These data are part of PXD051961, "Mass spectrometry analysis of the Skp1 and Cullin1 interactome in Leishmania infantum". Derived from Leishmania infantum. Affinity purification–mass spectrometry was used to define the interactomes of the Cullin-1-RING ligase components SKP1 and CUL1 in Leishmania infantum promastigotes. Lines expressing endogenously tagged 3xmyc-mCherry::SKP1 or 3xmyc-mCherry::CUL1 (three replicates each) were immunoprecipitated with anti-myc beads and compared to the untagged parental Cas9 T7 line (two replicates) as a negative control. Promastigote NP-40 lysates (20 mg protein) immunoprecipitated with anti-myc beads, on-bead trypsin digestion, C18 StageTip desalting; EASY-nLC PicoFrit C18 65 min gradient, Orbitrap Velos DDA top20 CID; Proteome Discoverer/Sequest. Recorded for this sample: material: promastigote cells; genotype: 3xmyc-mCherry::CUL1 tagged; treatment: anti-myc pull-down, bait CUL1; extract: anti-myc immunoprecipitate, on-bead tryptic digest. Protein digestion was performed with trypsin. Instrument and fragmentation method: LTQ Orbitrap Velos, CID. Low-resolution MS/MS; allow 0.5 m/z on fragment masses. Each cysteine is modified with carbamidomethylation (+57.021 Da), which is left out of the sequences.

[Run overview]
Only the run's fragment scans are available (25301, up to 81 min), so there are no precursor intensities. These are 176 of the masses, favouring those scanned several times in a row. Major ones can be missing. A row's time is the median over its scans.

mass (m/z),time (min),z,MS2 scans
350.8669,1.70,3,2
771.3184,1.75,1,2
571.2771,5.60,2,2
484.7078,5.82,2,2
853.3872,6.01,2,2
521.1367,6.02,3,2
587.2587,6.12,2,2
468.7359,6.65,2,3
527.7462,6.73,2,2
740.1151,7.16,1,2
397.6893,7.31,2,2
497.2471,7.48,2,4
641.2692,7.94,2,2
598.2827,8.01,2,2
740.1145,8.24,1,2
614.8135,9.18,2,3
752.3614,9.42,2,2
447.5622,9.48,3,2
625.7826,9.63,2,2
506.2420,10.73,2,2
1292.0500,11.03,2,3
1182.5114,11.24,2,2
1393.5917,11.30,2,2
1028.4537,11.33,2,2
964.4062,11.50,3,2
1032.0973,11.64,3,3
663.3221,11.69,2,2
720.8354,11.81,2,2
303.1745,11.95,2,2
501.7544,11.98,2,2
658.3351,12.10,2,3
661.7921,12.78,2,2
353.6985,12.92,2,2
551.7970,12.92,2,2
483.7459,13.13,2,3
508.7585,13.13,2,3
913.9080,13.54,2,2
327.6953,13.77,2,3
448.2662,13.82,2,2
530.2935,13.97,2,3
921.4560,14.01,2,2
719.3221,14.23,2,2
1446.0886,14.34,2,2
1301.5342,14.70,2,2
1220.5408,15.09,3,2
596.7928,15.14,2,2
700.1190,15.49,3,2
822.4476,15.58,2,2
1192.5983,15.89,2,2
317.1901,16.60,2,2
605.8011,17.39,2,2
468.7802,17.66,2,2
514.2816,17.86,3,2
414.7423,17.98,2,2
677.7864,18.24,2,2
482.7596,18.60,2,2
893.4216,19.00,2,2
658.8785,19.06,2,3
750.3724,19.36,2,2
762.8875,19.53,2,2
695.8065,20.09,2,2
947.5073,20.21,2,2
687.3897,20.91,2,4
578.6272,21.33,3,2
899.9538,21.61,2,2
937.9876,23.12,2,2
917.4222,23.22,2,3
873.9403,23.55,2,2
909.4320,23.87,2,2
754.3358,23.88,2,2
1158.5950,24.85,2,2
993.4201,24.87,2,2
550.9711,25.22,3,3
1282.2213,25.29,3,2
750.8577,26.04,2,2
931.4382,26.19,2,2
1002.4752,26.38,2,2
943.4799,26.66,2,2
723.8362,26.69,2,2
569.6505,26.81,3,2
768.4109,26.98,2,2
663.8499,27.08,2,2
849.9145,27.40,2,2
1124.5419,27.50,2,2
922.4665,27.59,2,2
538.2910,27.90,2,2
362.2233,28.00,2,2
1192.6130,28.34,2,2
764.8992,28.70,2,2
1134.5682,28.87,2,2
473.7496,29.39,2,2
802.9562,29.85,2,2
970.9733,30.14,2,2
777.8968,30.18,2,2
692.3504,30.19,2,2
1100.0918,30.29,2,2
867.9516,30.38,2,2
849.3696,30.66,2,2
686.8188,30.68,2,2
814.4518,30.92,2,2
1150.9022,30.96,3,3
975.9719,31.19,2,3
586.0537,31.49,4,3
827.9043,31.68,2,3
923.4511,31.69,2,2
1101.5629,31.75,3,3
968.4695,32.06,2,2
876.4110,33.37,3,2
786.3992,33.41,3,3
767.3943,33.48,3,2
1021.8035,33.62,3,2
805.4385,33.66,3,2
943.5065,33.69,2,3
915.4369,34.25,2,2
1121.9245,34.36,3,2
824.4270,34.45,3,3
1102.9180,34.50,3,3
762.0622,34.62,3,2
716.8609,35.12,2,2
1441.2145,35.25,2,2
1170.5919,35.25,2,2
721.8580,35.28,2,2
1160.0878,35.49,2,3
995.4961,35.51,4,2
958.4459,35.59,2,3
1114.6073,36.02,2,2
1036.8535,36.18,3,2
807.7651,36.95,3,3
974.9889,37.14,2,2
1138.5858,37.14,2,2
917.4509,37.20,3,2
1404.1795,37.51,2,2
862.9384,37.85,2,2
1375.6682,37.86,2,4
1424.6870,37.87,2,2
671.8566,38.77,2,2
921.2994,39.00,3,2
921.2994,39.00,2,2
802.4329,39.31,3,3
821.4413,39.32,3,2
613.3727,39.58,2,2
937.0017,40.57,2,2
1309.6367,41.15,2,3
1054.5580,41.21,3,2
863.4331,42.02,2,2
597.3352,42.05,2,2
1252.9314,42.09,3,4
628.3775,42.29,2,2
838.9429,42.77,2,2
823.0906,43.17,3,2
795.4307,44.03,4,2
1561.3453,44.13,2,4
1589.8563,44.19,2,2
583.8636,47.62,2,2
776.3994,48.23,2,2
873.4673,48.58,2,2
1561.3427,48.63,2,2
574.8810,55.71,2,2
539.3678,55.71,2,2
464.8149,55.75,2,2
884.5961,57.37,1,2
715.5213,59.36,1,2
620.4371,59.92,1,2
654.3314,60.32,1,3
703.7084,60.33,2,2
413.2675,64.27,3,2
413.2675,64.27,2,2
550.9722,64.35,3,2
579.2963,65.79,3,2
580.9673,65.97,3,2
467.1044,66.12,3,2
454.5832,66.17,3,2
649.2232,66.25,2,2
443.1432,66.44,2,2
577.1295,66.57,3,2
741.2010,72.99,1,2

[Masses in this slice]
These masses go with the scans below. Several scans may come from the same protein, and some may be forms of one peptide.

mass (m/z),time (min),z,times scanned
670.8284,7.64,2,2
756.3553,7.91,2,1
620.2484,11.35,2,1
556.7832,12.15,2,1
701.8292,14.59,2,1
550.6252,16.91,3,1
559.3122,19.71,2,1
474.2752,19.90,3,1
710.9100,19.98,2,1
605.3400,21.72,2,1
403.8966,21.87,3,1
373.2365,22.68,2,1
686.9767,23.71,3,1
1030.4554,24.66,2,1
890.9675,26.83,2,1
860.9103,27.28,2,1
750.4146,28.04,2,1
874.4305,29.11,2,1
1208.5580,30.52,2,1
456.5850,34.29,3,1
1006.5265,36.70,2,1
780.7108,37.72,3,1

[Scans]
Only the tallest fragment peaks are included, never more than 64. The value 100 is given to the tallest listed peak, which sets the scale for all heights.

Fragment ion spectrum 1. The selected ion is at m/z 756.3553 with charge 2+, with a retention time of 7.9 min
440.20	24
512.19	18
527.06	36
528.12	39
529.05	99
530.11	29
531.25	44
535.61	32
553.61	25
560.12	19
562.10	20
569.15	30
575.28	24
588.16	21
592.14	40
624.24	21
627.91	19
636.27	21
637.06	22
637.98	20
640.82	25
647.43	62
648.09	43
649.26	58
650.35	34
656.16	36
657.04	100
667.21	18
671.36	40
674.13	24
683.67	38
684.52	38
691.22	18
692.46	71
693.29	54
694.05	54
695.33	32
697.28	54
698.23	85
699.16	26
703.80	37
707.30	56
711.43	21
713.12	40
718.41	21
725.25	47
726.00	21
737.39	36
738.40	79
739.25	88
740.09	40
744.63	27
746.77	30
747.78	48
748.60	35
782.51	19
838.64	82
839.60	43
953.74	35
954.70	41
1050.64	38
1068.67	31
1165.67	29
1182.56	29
Assigned peaks: 531.25 (y4), 1068.67 (y9), 1182.56 (y10), 674.13 (b6), 656.16 (y11++ or b6-H2O)
Best hit: VTENDDGSYKVER [99%]

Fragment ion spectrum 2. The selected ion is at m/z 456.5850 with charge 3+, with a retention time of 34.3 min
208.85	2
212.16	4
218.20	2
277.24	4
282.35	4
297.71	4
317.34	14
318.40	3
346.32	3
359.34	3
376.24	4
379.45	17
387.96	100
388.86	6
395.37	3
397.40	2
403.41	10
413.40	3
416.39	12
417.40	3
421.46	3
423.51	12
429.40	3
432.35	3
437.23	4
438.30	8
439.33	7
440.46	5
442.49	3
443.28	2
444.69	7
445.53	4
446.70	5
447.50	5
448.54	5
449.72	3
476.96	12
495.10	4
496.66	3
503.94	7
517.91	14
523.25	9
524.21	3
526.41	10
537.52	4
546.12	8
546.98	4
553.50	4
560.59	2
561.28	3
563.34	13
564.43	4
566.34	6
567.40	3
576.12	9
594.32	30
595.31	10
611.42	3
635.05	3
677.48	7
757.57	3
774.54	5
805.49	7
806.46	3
Assigned peaks: 218.20 (y2), 317.34 (y3), 416.39 (y4), 563.34 (y5), 677.48 (y6), 774.54 (y7), 387.96 (y7++), 423.51 (y8++), 277.24 (b2), 376.24 (b3), 523.25 (b4), 594.32 (b5), 805.49 (b7), 403.41 (b7++), 476.96 (b8++), 526.41 (b9++), 576.12 (b10++), 379.45 (y7-NH3++), 417.40 (y4 isotope), 524.21 (b4 isotope), 564.43 (y5 isotope), 595.31 (b5 isotope), 806.46 (b7 isotope)
Best hit: FEVFAPNFVVAK [99%]

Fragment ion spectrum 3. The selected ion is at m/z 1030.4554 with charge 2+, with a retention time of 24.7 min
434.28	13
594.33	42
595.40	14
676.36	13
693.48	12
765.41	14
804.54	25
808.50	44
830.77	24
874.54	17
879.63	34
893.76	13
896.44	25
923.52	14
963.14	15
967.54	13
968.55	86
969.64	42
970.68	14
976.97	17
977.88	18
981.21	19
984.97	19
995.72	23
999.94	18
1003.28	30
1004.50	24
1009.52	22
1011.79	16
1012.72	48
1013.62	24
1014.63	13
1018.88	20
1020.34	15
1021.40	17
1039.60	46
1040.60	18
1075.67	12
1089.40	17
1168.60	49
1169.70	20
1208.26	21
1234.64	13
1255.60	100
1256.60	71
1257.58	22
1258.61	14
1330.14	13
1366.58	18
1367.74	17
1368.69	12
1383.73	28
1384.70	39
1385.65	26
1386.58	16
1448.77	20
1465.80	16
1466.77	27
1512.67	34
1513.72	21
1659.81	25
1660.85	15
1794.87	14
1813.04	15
Assigned peaks: 434.28 (y4), 594.33 (y5), 693.48 (y6), 808.50 (y7), 968.55 (y8), 1039.60 (y9), 1168.60 (y10), 1255.60 (y11), 1384.70 (y12), 1512.67 (y13), 1659.81 (y14), 923.52 (y16++), 981.21 (y17++), 676.36 (b6), 1466.77 (b13), 874.54 (b8-H2O), 1234.64 (b11-H2O), 1448.77 (b13-H2O), 1794.87 (b16-H2O), 595.40 (y5 isotope), 969.64 (y8 isotope), 1040.60 (y9 isotope), 1169.70 (y10 isotope), 1256.60 (y11 isotope), 1385.65 (y12 isotope), 1513.72 (y13 isotope), 1660.85 (y14 isotope)
Best hit: VDSVFQQ[Deamidated]SEACDVCSVTK [75%] or VDSVFQ[Deamidated]QSEACDVCSVTK [10%] or another sequence or form [15%]
These differ only in where the modification sits.

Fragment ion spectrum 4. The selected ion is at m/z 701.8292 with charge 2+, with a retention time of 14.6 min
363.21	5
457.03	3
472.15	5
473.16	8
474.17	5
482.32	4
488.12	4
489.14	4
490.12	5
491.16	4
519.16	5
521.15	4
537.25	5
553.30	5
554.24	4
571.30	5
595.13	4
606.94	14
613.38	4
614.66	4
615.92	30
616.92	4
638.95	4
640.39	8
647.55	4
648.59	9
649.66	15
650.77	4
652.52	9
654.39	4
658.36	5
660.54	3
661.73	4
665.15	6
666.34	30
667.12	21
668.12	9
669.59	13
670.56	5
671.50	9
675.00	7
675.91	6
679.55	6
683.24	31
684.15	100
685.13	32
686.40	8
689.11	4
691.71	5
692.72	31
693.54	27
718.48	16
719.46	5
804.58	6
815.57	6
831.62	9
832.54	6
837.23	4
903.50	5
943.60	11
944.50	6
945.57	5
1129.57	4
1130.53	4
Assigned peaks: 537.25 (y5), 652.52 (y6), 943.60 (y8), 615.92 (y11++), 666.34 (y12++), 606.94 (y11-H2O++), 571.30 (b6-NH3), 692.72 (precursor-H2O++), 944.50 (y8 isotope)
Best hit: ATTGEQYDYAGVK [99%]

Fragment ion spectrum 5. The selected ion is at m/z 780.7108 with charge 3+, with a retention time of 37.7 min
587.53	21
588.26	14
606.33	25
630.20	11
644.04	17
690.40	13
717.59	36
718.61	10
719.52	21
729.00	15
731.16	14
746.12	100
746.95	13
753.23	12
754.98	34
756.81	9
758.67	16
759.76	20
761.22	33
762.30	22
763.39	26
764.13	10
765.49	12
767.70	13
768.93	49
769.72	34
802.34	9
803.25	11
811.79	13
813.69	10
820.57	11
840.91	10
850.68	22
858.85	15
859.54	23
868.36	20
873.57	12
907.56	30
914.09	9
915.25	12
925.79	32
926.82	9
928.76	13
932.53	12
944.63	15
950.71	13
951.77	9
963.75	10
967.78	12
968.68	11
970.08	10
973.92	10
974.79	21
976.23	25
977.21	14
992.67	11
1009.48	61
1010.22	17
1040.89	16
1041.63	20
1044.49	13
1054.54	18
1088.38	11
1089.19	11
Assigned peaks: 606.33 (y5), 719.52 (y6), 820.57 (y7), 907.56 (y8), 1054.54 (y9), 587.53 (b11++), 644.04 (b12++), 717.59 (b13++), 761.22 (b14++), 925.79 (b17++), 976.23 (b18++)
Best hit: KDALSDEEVDALFSTLDTENK [99%]

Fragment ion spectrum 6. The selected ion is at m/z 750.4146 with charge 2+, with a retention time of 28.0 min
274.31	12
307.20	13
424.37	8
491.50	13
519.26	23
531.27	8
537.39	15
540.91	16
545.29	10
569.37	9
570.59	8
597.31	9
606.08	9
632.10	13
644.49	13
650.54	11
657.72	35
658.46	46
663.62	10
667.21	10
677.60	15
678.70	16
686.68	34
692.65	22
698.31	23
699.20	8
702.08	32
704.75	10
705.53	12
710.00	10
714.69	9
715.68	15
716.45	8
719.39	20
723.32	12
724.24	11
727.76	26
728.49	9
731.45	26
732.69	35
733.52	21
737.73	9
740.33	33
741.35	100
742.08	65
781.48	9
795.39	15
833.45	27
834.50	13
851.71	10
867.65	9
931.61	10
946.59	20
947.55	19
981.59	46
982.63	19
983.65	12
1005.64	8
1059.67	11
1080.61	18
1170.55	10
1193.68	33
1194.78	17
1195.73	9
Assigned peaks: 274.31 (y2), 531.27 (y5), 719.39 (y7), 833.45 (y8), 946.59 (y9), 1059.67 (y10), 686.68 (y13++), 781.48 (b7), 424.37 (b4-NH3), 537.39 (b5-NH3), 650.54 (b6-NH3), 741.35 (precursor-H2O++), 834.50 (y8 isotope)
Best hit: QLAQLLNSTAADVR [99%]

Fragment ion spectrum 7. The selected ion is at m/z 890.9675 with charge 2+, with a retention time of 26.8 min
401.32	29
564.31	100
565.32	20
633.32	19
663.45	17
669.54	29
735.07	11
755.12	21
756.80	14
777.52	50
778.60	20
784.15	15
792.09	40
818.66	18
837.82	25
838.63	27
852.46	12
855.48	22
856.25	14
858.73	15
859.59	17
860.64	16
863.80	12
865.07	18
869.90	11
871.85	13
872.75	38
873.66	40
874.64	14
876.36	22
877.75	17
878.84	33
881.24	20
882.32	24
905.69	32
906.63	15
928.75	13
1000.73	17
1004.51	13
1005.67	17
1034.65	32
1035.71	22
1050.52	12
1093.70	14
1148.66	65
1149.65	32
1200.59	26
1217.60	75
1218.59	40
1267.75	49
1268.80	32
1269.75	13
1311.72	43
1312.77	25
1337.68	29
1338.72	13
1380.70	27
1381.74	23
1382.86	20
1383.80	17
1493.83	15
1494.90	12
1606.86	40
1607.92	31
Assigned peaks: 401.32 (y3), 564.31 (y4), 663.45 (y5), 777.52 (y6), 905.69 (y7), 1034.65 (y8), 1148.66 (y9), 1311.72 (y10), 792.09 (y13++), 633.32 (b6), 876.36 (b8), 1004.51 (b9), 1217.60 (b11), 1380.70 (b12), 1606.86 (b14), 1200.59 (b11-NH3), 1493.83 (b13 or y12-H2O), 565.32 (y4 isotope), 778.60 (y6 isotope), 906.63 (y7 isotope), 1035.71 (y8 isotope), 1149.65 (y9 isotope), 1218.59 (b11 isotope), 1312.77 (y10 isotope), 1381.74 (b12 isotope), 1607.92 (b14 isotope)
Best hit: VVAEAYNEQNVYLLR [99%]

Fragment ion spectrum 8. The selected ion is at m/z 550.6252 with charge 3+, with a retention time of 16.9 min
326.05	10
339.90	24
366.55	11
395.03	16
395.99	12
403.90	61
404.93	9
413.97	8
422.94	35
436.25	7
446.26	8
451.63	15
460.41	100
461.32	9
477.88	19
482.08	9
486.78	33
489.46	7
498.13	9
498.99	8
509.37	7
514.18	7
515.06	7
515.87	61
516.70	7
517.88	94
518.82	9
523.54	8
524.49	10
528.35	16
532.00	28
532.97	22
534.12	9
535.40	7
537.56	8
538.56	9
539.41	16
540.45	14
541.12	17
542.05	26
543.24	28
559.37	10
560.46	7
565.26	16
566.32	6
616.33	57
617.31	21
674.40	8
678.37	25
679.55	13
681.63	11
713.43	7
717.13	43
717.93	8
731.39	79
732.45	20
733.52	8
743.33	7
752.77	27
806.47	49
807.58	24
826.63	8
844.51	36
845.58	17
Assigned peaks: 559.37 (y6), 616.33 (y7), 731.39 (y8), 844.51 (y9), 422.94 (y9++), 486.78 (y10++), 543.24 (y11++), 436.25 (b4), 565.26 (b5), 678.37 (b6), 339.90 (b6++), 806.47 (b7), 403.90 (b7++), 460.41 (b8++), 517.88 (b9++), 681.63 (b13++), 717.13 (b14++), 566.32 (b5 isotope), 617.31 (y7 isotope), 679.55 (b6 isotope), 732.45 (y8 isotope), 807.58 (b7 isotope), 845.58 (y9 isotope)
Best hit: AHVQEIQIN[Deamidated]GGNVAAK [98%]

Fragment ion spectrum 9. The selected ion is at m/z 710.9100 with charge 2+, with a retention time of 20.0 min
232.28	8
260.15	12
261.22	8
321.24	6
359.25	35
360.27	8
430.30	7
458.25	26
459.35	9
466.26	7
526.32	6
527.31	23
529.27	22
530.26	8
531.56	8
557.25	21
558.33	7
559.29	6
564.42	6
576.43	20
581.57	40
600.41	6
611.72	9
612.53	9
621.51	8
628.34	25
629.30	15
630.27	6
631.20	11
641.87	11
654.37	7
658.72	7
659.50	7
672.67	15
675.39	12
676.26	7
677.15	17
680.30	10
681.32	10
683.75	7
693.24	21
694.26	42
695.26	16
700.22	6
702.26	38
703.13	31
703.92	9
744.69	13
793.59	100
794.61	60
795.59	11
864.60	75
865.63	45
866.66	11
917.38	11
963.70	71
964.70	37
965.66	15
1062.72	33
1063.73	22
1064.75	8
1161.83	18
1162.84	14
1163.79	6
Assigned peaks: 793.59 (y7), 864.60 (y8), 963.70 (y9), 1062.72 (y10), 1161.83 (y11), 581.57 (y11++), 631.20 (y12++), 260.15 (b2), 359.25 (b3), 458.25 (b4), 557.25 (b5), 628.34 (b6), 232.28 (a2), 430.30 (a4), 600.41 (a6), 702.26 (precursor-H2O++), 360.27 (b3 isotope), 459.35 (b4 isotope), 558.33 (b5 isotope), 794.61 (y7 isotope), 865.63 (y8 isotope), 964.70 (y9 isotope), 1063.73 (y10 isotope), 1162.84 (y11 isotope)
Best hit: CVVVVAPAHVITR [98%]

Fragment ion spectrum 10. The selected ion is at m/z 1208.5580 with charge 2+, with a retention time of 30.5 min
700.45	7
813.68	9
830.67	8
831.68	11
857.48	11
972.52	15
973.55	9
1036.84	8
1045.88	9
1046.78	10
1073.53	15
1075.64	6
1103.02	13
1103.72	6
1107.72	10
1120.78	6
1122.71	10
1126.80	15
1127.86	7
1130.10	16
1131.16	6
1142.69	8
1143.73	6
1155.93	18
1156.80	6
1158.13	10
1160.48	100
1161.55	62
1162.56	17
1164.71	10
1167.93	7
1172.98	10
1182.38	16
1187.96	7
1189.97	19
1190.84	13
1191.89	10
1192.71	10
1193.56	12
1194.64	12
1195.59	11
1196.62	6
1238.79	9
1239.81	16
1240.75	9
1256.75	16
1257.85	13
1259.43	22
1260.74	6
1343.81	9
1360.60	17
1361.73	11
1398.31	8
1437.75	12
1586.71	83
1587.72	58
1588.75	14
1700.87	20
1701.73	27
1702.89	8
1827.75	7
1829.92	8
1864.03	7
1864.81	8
Assigned peaks: 857.48 (y6), 972.52 (y7), 1073.53 (y8), 1160.48 (y9), 1259.43 (y10), 1360.60 (y11), 1586.71 (y13), 1700.87 (y14), 830.67 (b7), 1256.75 (b11), 1343.81 (b12), 1238.79 (b11-H2O), 1239.81 (b11-NH3), 973.55 (y7 isotope), 1161.55 (y9 isotope), 1240.75 (b11-NH3 isotope), 1257.85 (b11 isotope), 1361.73 (y11 isotope), 1587.72 (y13 isotope)
Best hit: VILINYNPETVSTDYDECDR [99%]

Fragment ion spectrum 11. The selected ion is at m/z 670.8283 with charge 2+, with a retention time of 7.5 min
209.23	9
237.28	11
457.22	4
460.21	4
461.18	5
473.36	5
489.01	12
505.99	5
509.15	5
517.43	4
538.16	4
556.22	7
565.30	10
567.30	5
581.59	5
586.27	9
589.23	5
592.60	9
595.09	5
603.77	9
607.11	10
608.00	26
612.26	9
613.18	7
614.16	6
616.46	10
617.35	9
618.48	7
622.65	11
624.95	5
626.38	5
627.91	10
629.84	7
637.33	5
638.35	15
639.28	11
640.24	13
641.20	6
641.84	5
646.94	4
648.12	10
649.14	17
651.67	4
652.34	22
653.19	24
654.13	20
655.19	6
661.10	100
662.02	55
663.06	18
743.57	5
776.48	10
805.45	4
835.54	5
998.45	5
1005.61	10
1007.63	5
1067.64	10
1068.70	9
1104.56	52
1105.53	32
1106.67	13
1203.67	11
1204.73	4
Assigned peaks: 517.43 (y5), 776.48 (y8), 1005.61 (y10), 1104.56 (y11), 1203.67 (y12), 237.28 (b2), 565.30 (b5), 209.23 (a2), 652.34 (a6), 1105.53 (y11 isotope), 1204.73 (y12 isotope)
Best hit: HVVNDDGSLEGAK [99%]

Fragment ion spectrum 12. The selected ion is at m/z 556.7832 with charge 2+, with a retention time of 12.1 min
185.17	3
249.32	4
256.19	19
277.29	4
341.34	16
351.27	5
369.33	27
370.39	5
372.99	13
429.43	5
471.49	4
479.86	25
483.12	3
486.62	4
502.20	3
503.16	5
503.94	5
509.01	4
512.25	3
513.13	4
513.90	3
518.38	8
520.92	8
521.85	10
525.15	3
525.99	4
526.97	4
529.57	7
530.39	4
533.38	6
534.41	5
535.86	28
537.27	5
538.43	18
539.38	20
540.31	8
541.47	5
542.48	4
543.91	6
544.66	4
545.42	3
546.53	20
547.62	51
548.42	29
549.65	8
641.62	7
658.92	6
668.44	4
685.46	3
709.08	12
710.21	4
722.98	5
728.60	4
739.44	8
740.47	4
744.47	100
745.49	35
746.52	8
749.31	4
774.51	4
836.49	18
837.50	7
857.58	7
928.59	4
Assigned peaks: none
Best hit: unidentified

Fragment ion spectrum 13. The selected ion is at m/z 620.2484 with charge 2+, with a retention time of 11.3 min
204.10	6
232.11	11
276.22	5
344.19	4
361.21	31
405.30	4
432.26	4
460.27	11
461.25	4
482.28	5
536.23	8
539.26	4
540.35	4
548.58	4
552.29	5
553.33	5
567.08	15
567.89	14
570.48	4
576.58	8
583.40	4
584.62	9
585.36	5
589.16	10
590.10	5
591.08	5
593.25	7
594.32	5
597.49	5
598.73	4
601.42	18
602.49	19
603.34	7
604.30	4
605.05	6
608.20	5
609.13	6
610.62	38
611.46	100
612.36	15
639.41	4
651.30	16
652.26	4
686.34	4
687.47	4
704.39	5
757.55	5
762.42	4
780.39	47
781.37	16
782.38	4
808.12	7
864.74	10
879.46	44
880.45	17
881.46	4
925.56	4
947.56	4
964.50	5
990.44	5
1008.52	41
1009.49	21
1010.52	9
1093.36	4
Assigned peaks: 276.22 (y2), 405.30 (y3), 536.23 (y4), 651.30 (y5), 780.39 (y6), 879.46 (y7), 1008.52 (y8), 232.11 (b2), 361.21 (b3), 460.27 (b4), 589.16 (b5), 704.39 (b6), 964.50 (b8), 1093.36 (b9), 762.42 (y6-H2O), 990.44 (y8-H2O), 686.34 (b6-H2O), 204.10 (a2), 432.26 (a4), 611.46 (precursor-H2O++), 461.25 (b4 isotope), 652.26 (y5 isotope), 781.37 (y6 isotope), 880.45 (y7 isotope), 1009.49 (y8 isotope)
Best hit: CAEVEDMEEK [99%]

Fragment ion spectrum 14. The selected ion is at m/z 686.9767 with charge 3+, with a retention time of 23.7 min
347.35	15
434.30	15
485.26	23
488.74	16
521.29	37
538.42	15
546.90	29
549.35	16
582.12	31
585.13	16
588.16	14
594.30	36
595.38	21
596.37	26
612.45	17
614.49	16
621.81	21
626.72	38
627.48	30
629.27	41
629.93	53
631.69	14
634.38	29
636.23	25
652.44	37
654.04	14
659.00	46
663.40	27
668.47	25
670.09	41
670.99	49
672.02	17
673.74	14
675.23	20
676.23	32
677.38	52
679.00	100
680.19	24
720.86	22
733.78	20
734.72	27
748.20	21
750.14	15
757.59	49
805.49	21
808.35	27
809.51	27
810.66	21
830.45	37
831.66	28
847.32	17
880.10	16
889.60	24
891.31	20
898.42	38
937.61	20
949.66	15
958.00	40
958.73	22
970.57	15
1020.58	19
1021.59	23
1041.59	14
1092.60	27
Assigned peaks: 434.30 (y4), 594.30 (y5), 808.35 (y7), 676.23 (b6), 891.31 (b8), 1020.58 (b9), 626.72 (b11++), 347.35 (y3 or y6++)
Best hit: VDSVFQQSEACDVCSVTK [90%]

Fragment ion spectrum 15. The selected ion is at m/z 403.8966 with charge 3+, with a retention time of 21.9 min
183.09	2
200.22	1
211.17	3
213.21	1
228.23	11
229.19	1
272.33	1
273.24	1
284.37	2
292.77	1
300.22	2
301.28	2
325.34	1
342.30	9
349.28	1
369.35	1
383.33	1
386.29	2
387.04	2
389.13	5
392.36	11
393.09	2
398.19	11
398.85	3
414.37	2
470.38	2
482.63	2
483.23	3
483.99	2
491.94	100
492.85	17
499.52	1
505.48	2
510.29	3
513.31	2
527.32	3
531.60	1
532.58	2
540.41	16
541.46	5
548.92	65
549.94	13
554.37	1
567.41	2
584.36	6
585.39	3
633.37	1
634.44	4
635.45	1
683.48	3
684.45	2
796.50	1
Assigned peaks: 470.38 (y4), 584.36 (y5), 683.48 (y6), 342.30 (y6++), 398.85 (y7++), 491.94 (y8++), 548.92 (y9++), 228.23 (b2), 527.32 (b4), 532.58 (b9++), 211.17 (b2-NH3), 510.29 (b4-NH3), 386.29 (a3), 398.19 (precursor-H2O+++)
Best hit: INWIVNSVHK [99%]

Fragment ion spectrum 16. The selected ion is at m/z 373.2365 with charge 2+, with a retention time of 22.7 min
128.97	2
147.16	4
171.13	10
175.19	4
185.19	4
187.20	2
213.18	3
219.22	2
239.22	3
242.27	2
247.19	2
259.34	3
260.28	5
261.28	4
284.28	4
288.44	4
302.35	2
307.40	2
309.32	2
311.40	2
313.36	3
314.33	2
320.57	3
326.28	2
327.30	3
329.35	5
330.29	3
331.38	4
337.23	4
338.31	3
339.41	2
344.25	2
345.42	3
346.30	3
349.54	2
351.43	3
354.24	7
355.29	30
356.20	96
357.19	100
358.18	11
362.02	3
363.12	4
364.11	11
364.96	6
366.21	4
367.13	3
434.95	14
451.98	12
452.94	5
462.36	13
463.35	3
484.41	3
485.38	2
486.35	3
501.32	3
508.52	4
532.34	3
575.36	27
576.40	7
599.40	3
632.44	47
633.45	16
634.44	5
Assigned peaks: 147.16 (y1), 260.28 (y2), 331.38 (y3), 462.36 (y4), 575.36 (y5), 632.44 (y6), 171.13 (b2), 284.28 (b3), 486.35 (b5), 599.40 (b6), 242.27 (y2-H2O), 364.11 (precursor-H2O++), 463.35 (y4 isotope), 576.40 (y5 isotope), 633.45 (y6 isotope)
Best hit: IGLMALK [99%]

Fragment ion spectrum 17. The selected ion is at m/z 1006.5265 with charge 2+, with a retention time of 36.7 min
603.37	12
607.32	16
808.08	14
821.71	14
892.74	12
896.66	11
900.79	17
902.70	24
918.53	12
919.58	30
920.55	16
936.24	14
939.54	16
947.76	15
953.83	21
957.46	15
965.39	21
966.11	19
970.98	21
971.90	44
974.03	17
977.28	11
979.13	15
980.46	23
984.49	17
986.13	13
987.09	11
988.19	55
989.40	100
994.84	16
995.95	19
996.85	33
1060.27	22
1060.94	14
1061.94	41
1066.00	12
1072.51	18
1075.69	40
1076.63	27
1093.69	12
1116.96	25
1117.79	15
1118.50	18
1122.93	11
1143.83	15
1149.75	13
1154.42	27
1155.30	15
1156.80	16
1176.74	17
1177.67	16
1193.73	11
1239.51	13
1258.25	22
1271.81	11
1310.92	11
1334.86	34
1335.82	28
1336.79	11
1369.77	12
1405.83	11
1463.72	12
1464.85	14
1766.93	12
Assigned peaks: 607.32 (y5), 1464.85 (y14), 1405.83 (b14), 918.53 (b9-H2O)
Best hit: IGTIYEGTTGVQ[Deamidated]ALDFIGR [55%] or another sequence or form [45%]

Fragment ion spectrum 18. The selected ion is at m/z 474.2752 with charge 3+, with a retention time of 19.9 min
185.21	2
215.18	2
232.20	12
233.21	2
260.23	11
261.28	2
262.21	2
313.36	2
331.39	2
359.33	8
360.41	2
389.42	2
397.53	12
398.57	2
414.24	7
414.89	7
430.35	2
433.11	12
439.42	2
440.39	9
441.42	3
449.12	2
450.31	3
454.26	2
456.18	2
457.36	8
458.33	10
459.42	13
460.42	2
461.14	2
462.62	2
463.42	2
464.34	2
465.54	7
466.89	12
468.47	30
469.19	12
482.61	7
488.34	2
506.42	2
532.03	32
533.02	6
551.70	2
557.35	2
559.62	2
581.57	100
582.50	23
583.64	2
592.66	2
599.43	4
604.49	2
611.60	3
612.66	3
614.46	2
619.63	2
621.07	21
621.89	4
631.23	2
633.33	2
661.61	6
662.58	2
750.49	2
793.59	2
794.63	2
The same neutral mass as scan 9, at another charge and at about the same time. Recurring here: that scan's b2, b3, b4, b5 and y11++.
Assigned peaks: 397.53 (y7++), 433.11 (y8++), 482.61 (y9++), 532.03 (y10++), 581.57 (y11++), 260.23 (b2), 359.33 (b3), 458.33 (b4), 557.35 (b5), 440.39 (b4-H2O), 232.20 (a2), 468.47 (precursor-H2O+++), 360.41 (b3 isotope), 441.42 (b4-H2O isotope)
Best hit: CVVVVAPAHVITR [99%]

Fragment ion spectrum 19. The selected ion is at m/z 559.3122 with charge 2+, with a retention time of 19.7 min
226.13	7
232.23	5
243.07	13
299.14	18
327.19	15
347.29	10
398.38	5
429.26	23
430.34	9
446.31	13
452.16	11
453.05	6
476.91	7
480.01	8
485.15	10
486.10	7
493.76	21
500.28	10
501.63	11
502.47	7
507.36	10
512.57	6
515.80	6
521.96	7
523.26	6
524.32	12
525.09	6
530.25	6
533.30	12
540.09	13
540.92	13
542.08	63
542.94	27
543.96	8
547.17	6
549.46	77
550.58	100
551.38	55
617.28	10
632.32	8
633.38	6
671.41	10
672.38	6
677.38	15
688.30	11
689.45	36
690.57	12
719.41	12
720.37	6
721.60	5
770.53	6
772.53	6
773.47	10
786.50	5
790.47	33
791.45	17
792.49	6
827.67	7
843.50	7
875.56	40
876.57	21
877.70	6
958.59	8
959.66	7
Assigned peaks: 485.15 (y4), 542.08 (y5), 689.45 (y6), 875.56 (y7), 243.07 (b2), 429.26 (b3), 843.50 (b7), 226.13 (b2-NH3), 550.58 (precursor-H2O++), 430.34 (b3 isotope), 542.94 (y5 isotope), 690.57 (y6 isotope), 876.57 (y7 isotope)
Best hit: NQWFGPLKK [99%]

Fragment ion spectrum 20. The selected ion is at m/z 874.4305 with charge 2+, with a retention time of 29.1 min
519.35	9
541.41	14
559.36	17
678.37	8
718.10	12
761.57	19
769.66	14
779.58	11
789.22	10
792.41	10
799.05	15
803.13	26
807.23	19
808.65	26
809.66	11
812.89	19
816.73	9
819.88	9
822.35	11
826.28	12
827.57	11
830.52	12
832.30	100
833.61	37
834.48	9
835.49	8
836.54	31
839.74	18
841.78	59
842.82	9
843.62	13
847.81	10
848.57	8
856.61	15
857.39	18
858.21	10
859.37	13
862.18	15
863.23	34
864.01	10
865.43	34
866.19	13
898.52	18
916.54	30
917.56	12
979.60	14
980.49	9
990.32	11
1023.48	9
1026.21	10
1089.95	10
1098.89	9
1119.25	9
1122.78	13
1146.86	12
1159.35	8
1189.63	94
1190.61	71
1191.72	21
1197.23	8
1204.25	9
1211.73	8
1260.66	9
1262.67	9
Assigned peaks: 519.35 (y4), 832.30 (y7), 979.60 (y8), 1189.63 (y10), 1260.66 (y11), 761.57 (y13++), 559.36 (b5), 769.66 (b7), 916.54 (b8), 541.41 (b5-H2O), 898.52 (b8-H2O), 1211.73 (b11-H2O), 865.43 (precursor-H2O++), 917.56 (b8 isotope), 980.49 (y8 isotope), 1190.61 (y10 isotope)
Best hit: LLCTAPLFPESPCSR [90%]

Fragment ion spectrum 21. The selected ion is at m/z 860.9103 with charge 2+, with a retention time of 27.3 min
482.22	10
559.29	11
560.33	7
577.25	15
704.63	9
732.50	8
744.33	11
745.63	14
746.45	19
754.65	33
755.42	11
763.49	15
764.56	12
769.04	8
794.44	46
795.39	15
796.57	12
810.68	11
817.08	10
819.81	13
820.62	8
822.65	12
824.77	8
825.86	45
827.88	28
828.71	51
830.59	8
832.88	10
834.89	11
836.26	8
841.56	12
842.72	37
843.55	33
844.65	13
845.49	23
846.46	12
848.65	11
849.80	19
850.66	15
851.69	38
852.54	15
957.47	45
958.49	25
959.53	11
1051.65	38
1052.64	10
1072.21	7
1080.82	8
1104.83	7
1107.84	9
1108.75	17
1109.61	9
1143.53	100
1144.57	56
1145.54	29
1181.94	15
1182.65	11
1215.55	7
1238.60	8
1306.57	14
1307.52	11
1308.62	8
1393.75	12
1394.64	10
Assigned peaks: 482.22 (y4), 744.33 (y6), 957.47 (y8), 1143.53 (y9), 1306.57 (y10), 1393.75 (y11), 754.65 (y12++), 577.25 (b5), 763.49 (b6), 1238.60 (b10), 559.29 (b5-H2O), 746.45 (b6-NH3), 845.49 (b7-NH3), 851.69 (precursor-H2O++), 846.46 (b7-NH3 isotope), 1144.57 (y9 isotope), 1394.64 (y11 isotope)
Best hit: VLNSYWVNM[Oxidation]DSTFK with an M+1 precursor [99%]

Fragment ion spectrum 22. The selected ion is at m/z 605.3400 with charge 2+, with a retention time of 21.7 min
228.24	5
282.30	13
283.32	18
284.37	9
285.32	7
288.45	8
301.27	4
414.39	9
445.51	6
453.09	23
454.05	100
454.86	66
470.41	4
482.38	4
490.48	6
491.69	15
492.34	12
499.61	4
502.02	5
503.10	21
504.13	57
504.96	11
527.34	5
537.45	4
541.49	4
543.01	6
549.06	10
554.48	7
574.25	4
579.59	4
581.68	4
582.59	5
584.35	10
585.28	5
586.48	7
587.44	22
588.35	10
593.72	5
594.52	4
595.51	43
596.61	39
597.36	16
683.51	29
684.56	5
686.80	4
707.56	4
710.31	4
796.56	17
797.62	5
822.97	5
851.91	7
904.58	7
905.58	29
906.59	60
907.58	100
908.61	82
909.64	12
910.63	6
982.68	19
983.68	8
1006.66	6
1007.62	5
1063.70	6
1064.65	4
Same neutral mass as scan 15, in a different charge state and at about the same time. Shared peaks include that scan's b2, b4, y4, y5, y6 and y9++.
Assigned peaks: 470.41 (y4), 584.35 (y5), 683.51 (y6), 796.56 (y7), 982.68 (y8), 549.06 (y9++), 228.24 (b2), 414.39 (b3), 527.34 (b4), 1063.70 (b9), 585.28 (y5 isotope), 684.56 (y6 isotope), 797.62 (y7 isotope), 983.68 (y8 isotope), 1064.65 (b9 isotope)
Best hit: INWIVNSVHK [99%]

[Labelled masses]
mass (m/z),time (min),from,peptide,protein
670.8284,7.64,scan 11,HVVNDDGSLEGAK,Acyl-CoA_dehydrogenase_-_putative (A0A6L0XKG1)
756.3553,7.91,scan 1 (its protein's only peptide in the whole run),VTENDDGSYKVER,Ubiquitin-ribosomal protein eL40 fusion protein (A0A6L0Y1R3) (rests on one peptide)
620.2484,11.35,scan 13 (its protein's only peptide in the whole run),CAEVEDMEEK,Hypothetical_protein_-_conserved (A0A6L0XE70) (rests on one peptide)
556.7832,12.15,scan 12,unknown,-
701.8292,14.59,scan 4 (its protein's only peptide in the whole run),ATTGEQYDYAGVK,Mitochondrial_carrier_protein-like_protein (A0A6L0XJN0) (rests on one peptide)
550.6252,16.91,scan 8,AHVQEIQIN[Deamidated]GGNVAAK,Ribosomal_protein_L3_-_putative (A0A6L0XSA3)
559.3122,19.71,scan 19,NQWFGPLKK,Ribosomal_protein_L3_-_putative (A0A6L0XSA3)
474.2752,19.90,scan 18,CVVVVAPAHVITR,I/6_autoantigen-like_protein (A0A6L0XF94)
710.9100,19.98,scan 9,CVVVVAPAHVITR,I/6_autoantigen-like_protein (A0A6L0XF94)
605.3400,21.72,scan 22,INWIVNSVHK,Ribosomal protein L15 (A4I656)
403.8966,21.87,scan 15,INWIVNSVHK,Ribosomal protein L15 (A4I656)
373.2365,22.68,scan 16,IGLMALK,Acyl-CoA_dehydrogenase_-_putative (A0A6L0XKG1)
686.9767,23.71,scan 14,VDSVFQQSEACDVCSVTK,Ribosomal_protein_L3_-_putative (A0A6L0XSA3)
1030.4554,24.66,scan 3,VDSVFQQ[Deamidated]SEACDVCSVTK (site uncertain),Ribosomal_protein_L3_-_putative (A0A6L0XSA3)
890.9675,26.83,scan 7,VVAEAYNEQNVYLLR,Hypothetical_protein_-_conserved (A0A6L0XXY7)
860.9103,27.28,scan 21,VLNSYWVNM[Oxidation]DSTFK with an M+1 precursor,Ribosomal protein L15 (A4I656)
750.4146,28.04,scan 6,QLAQLLNSTAADVR,Carbamoyl phosphate synthase arginine-specific large chain (A0A6L0WXK5)
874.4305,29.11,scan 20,LLCTAPLFPESPCSR,Hypothetical_protein_-_conserved (A0A6L0XXY7)
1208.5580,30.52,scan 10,VILINYNPETVSTDYDECDR,Carbamoyl phosphate synthase arginine-specific large chain (A0A6L0WXK5)
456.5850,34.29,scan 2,FEVFAPNFVVAK,60S ribosomal protein L18a (A0A6L0XMX3)
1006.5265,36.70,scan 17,IGTIYEGTTGVQ[Deamidated]ALDFIGR (uncertain),"Acyl-CoA_dehydrogenase_-_putative (A0A6L0XKG1), if the peptide is right"
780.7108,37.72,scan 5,KDALSDEEVDALFSTLDTENK,I/6_autoantigen-like_protein (A0A6L0XF94)

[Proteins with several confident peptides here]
- Scans 3, 8, 14 and 19: 3 peptides of Ribosomal_protein_L3_-_putative (LINF_320038800, A0A6L0XSA3). These scans cover residues 181-196, 210-227 and 384-392 of its 419 residues.
- Scans 5, 9 and 18: 2 peptides of I/6_autoantigen-like_protein (LINF_220020700, A0A6L0XF94). These scans cover residues 82-94 and 108-128 of its 207 residues.
- Scans 6 and 10: 2 peptides of Carbamoyl phosphate synthase arginine-specific large chain (LINF_160011200, A0A6L0WXK5). These scans cover residues 863-876 and 958-977 of its 1842 residues.
- Scans 7 and 20: 2 peptides of Hypothetical_protein_-_conserved (LINF_330019800, A0A6L0XXY7). These scans cover residues 70-84 and 142-156 of its 803 residues.
- Scans 11 and 16: 2 peptides of Acyl-CoA_dehydrogenase_-_putative (LINF_280032300, A0A6L0XKG1). These scans cover residues 264-276 and 536-542 of its 629 residues. Scan 17 may belong here too.
- Scans 15, 21 and 22: 2 peptides of Ribosomal protein L15 (LINF_300042300, A4I656). These scans cover residues 115-128 and 148-157 of its 204 residues.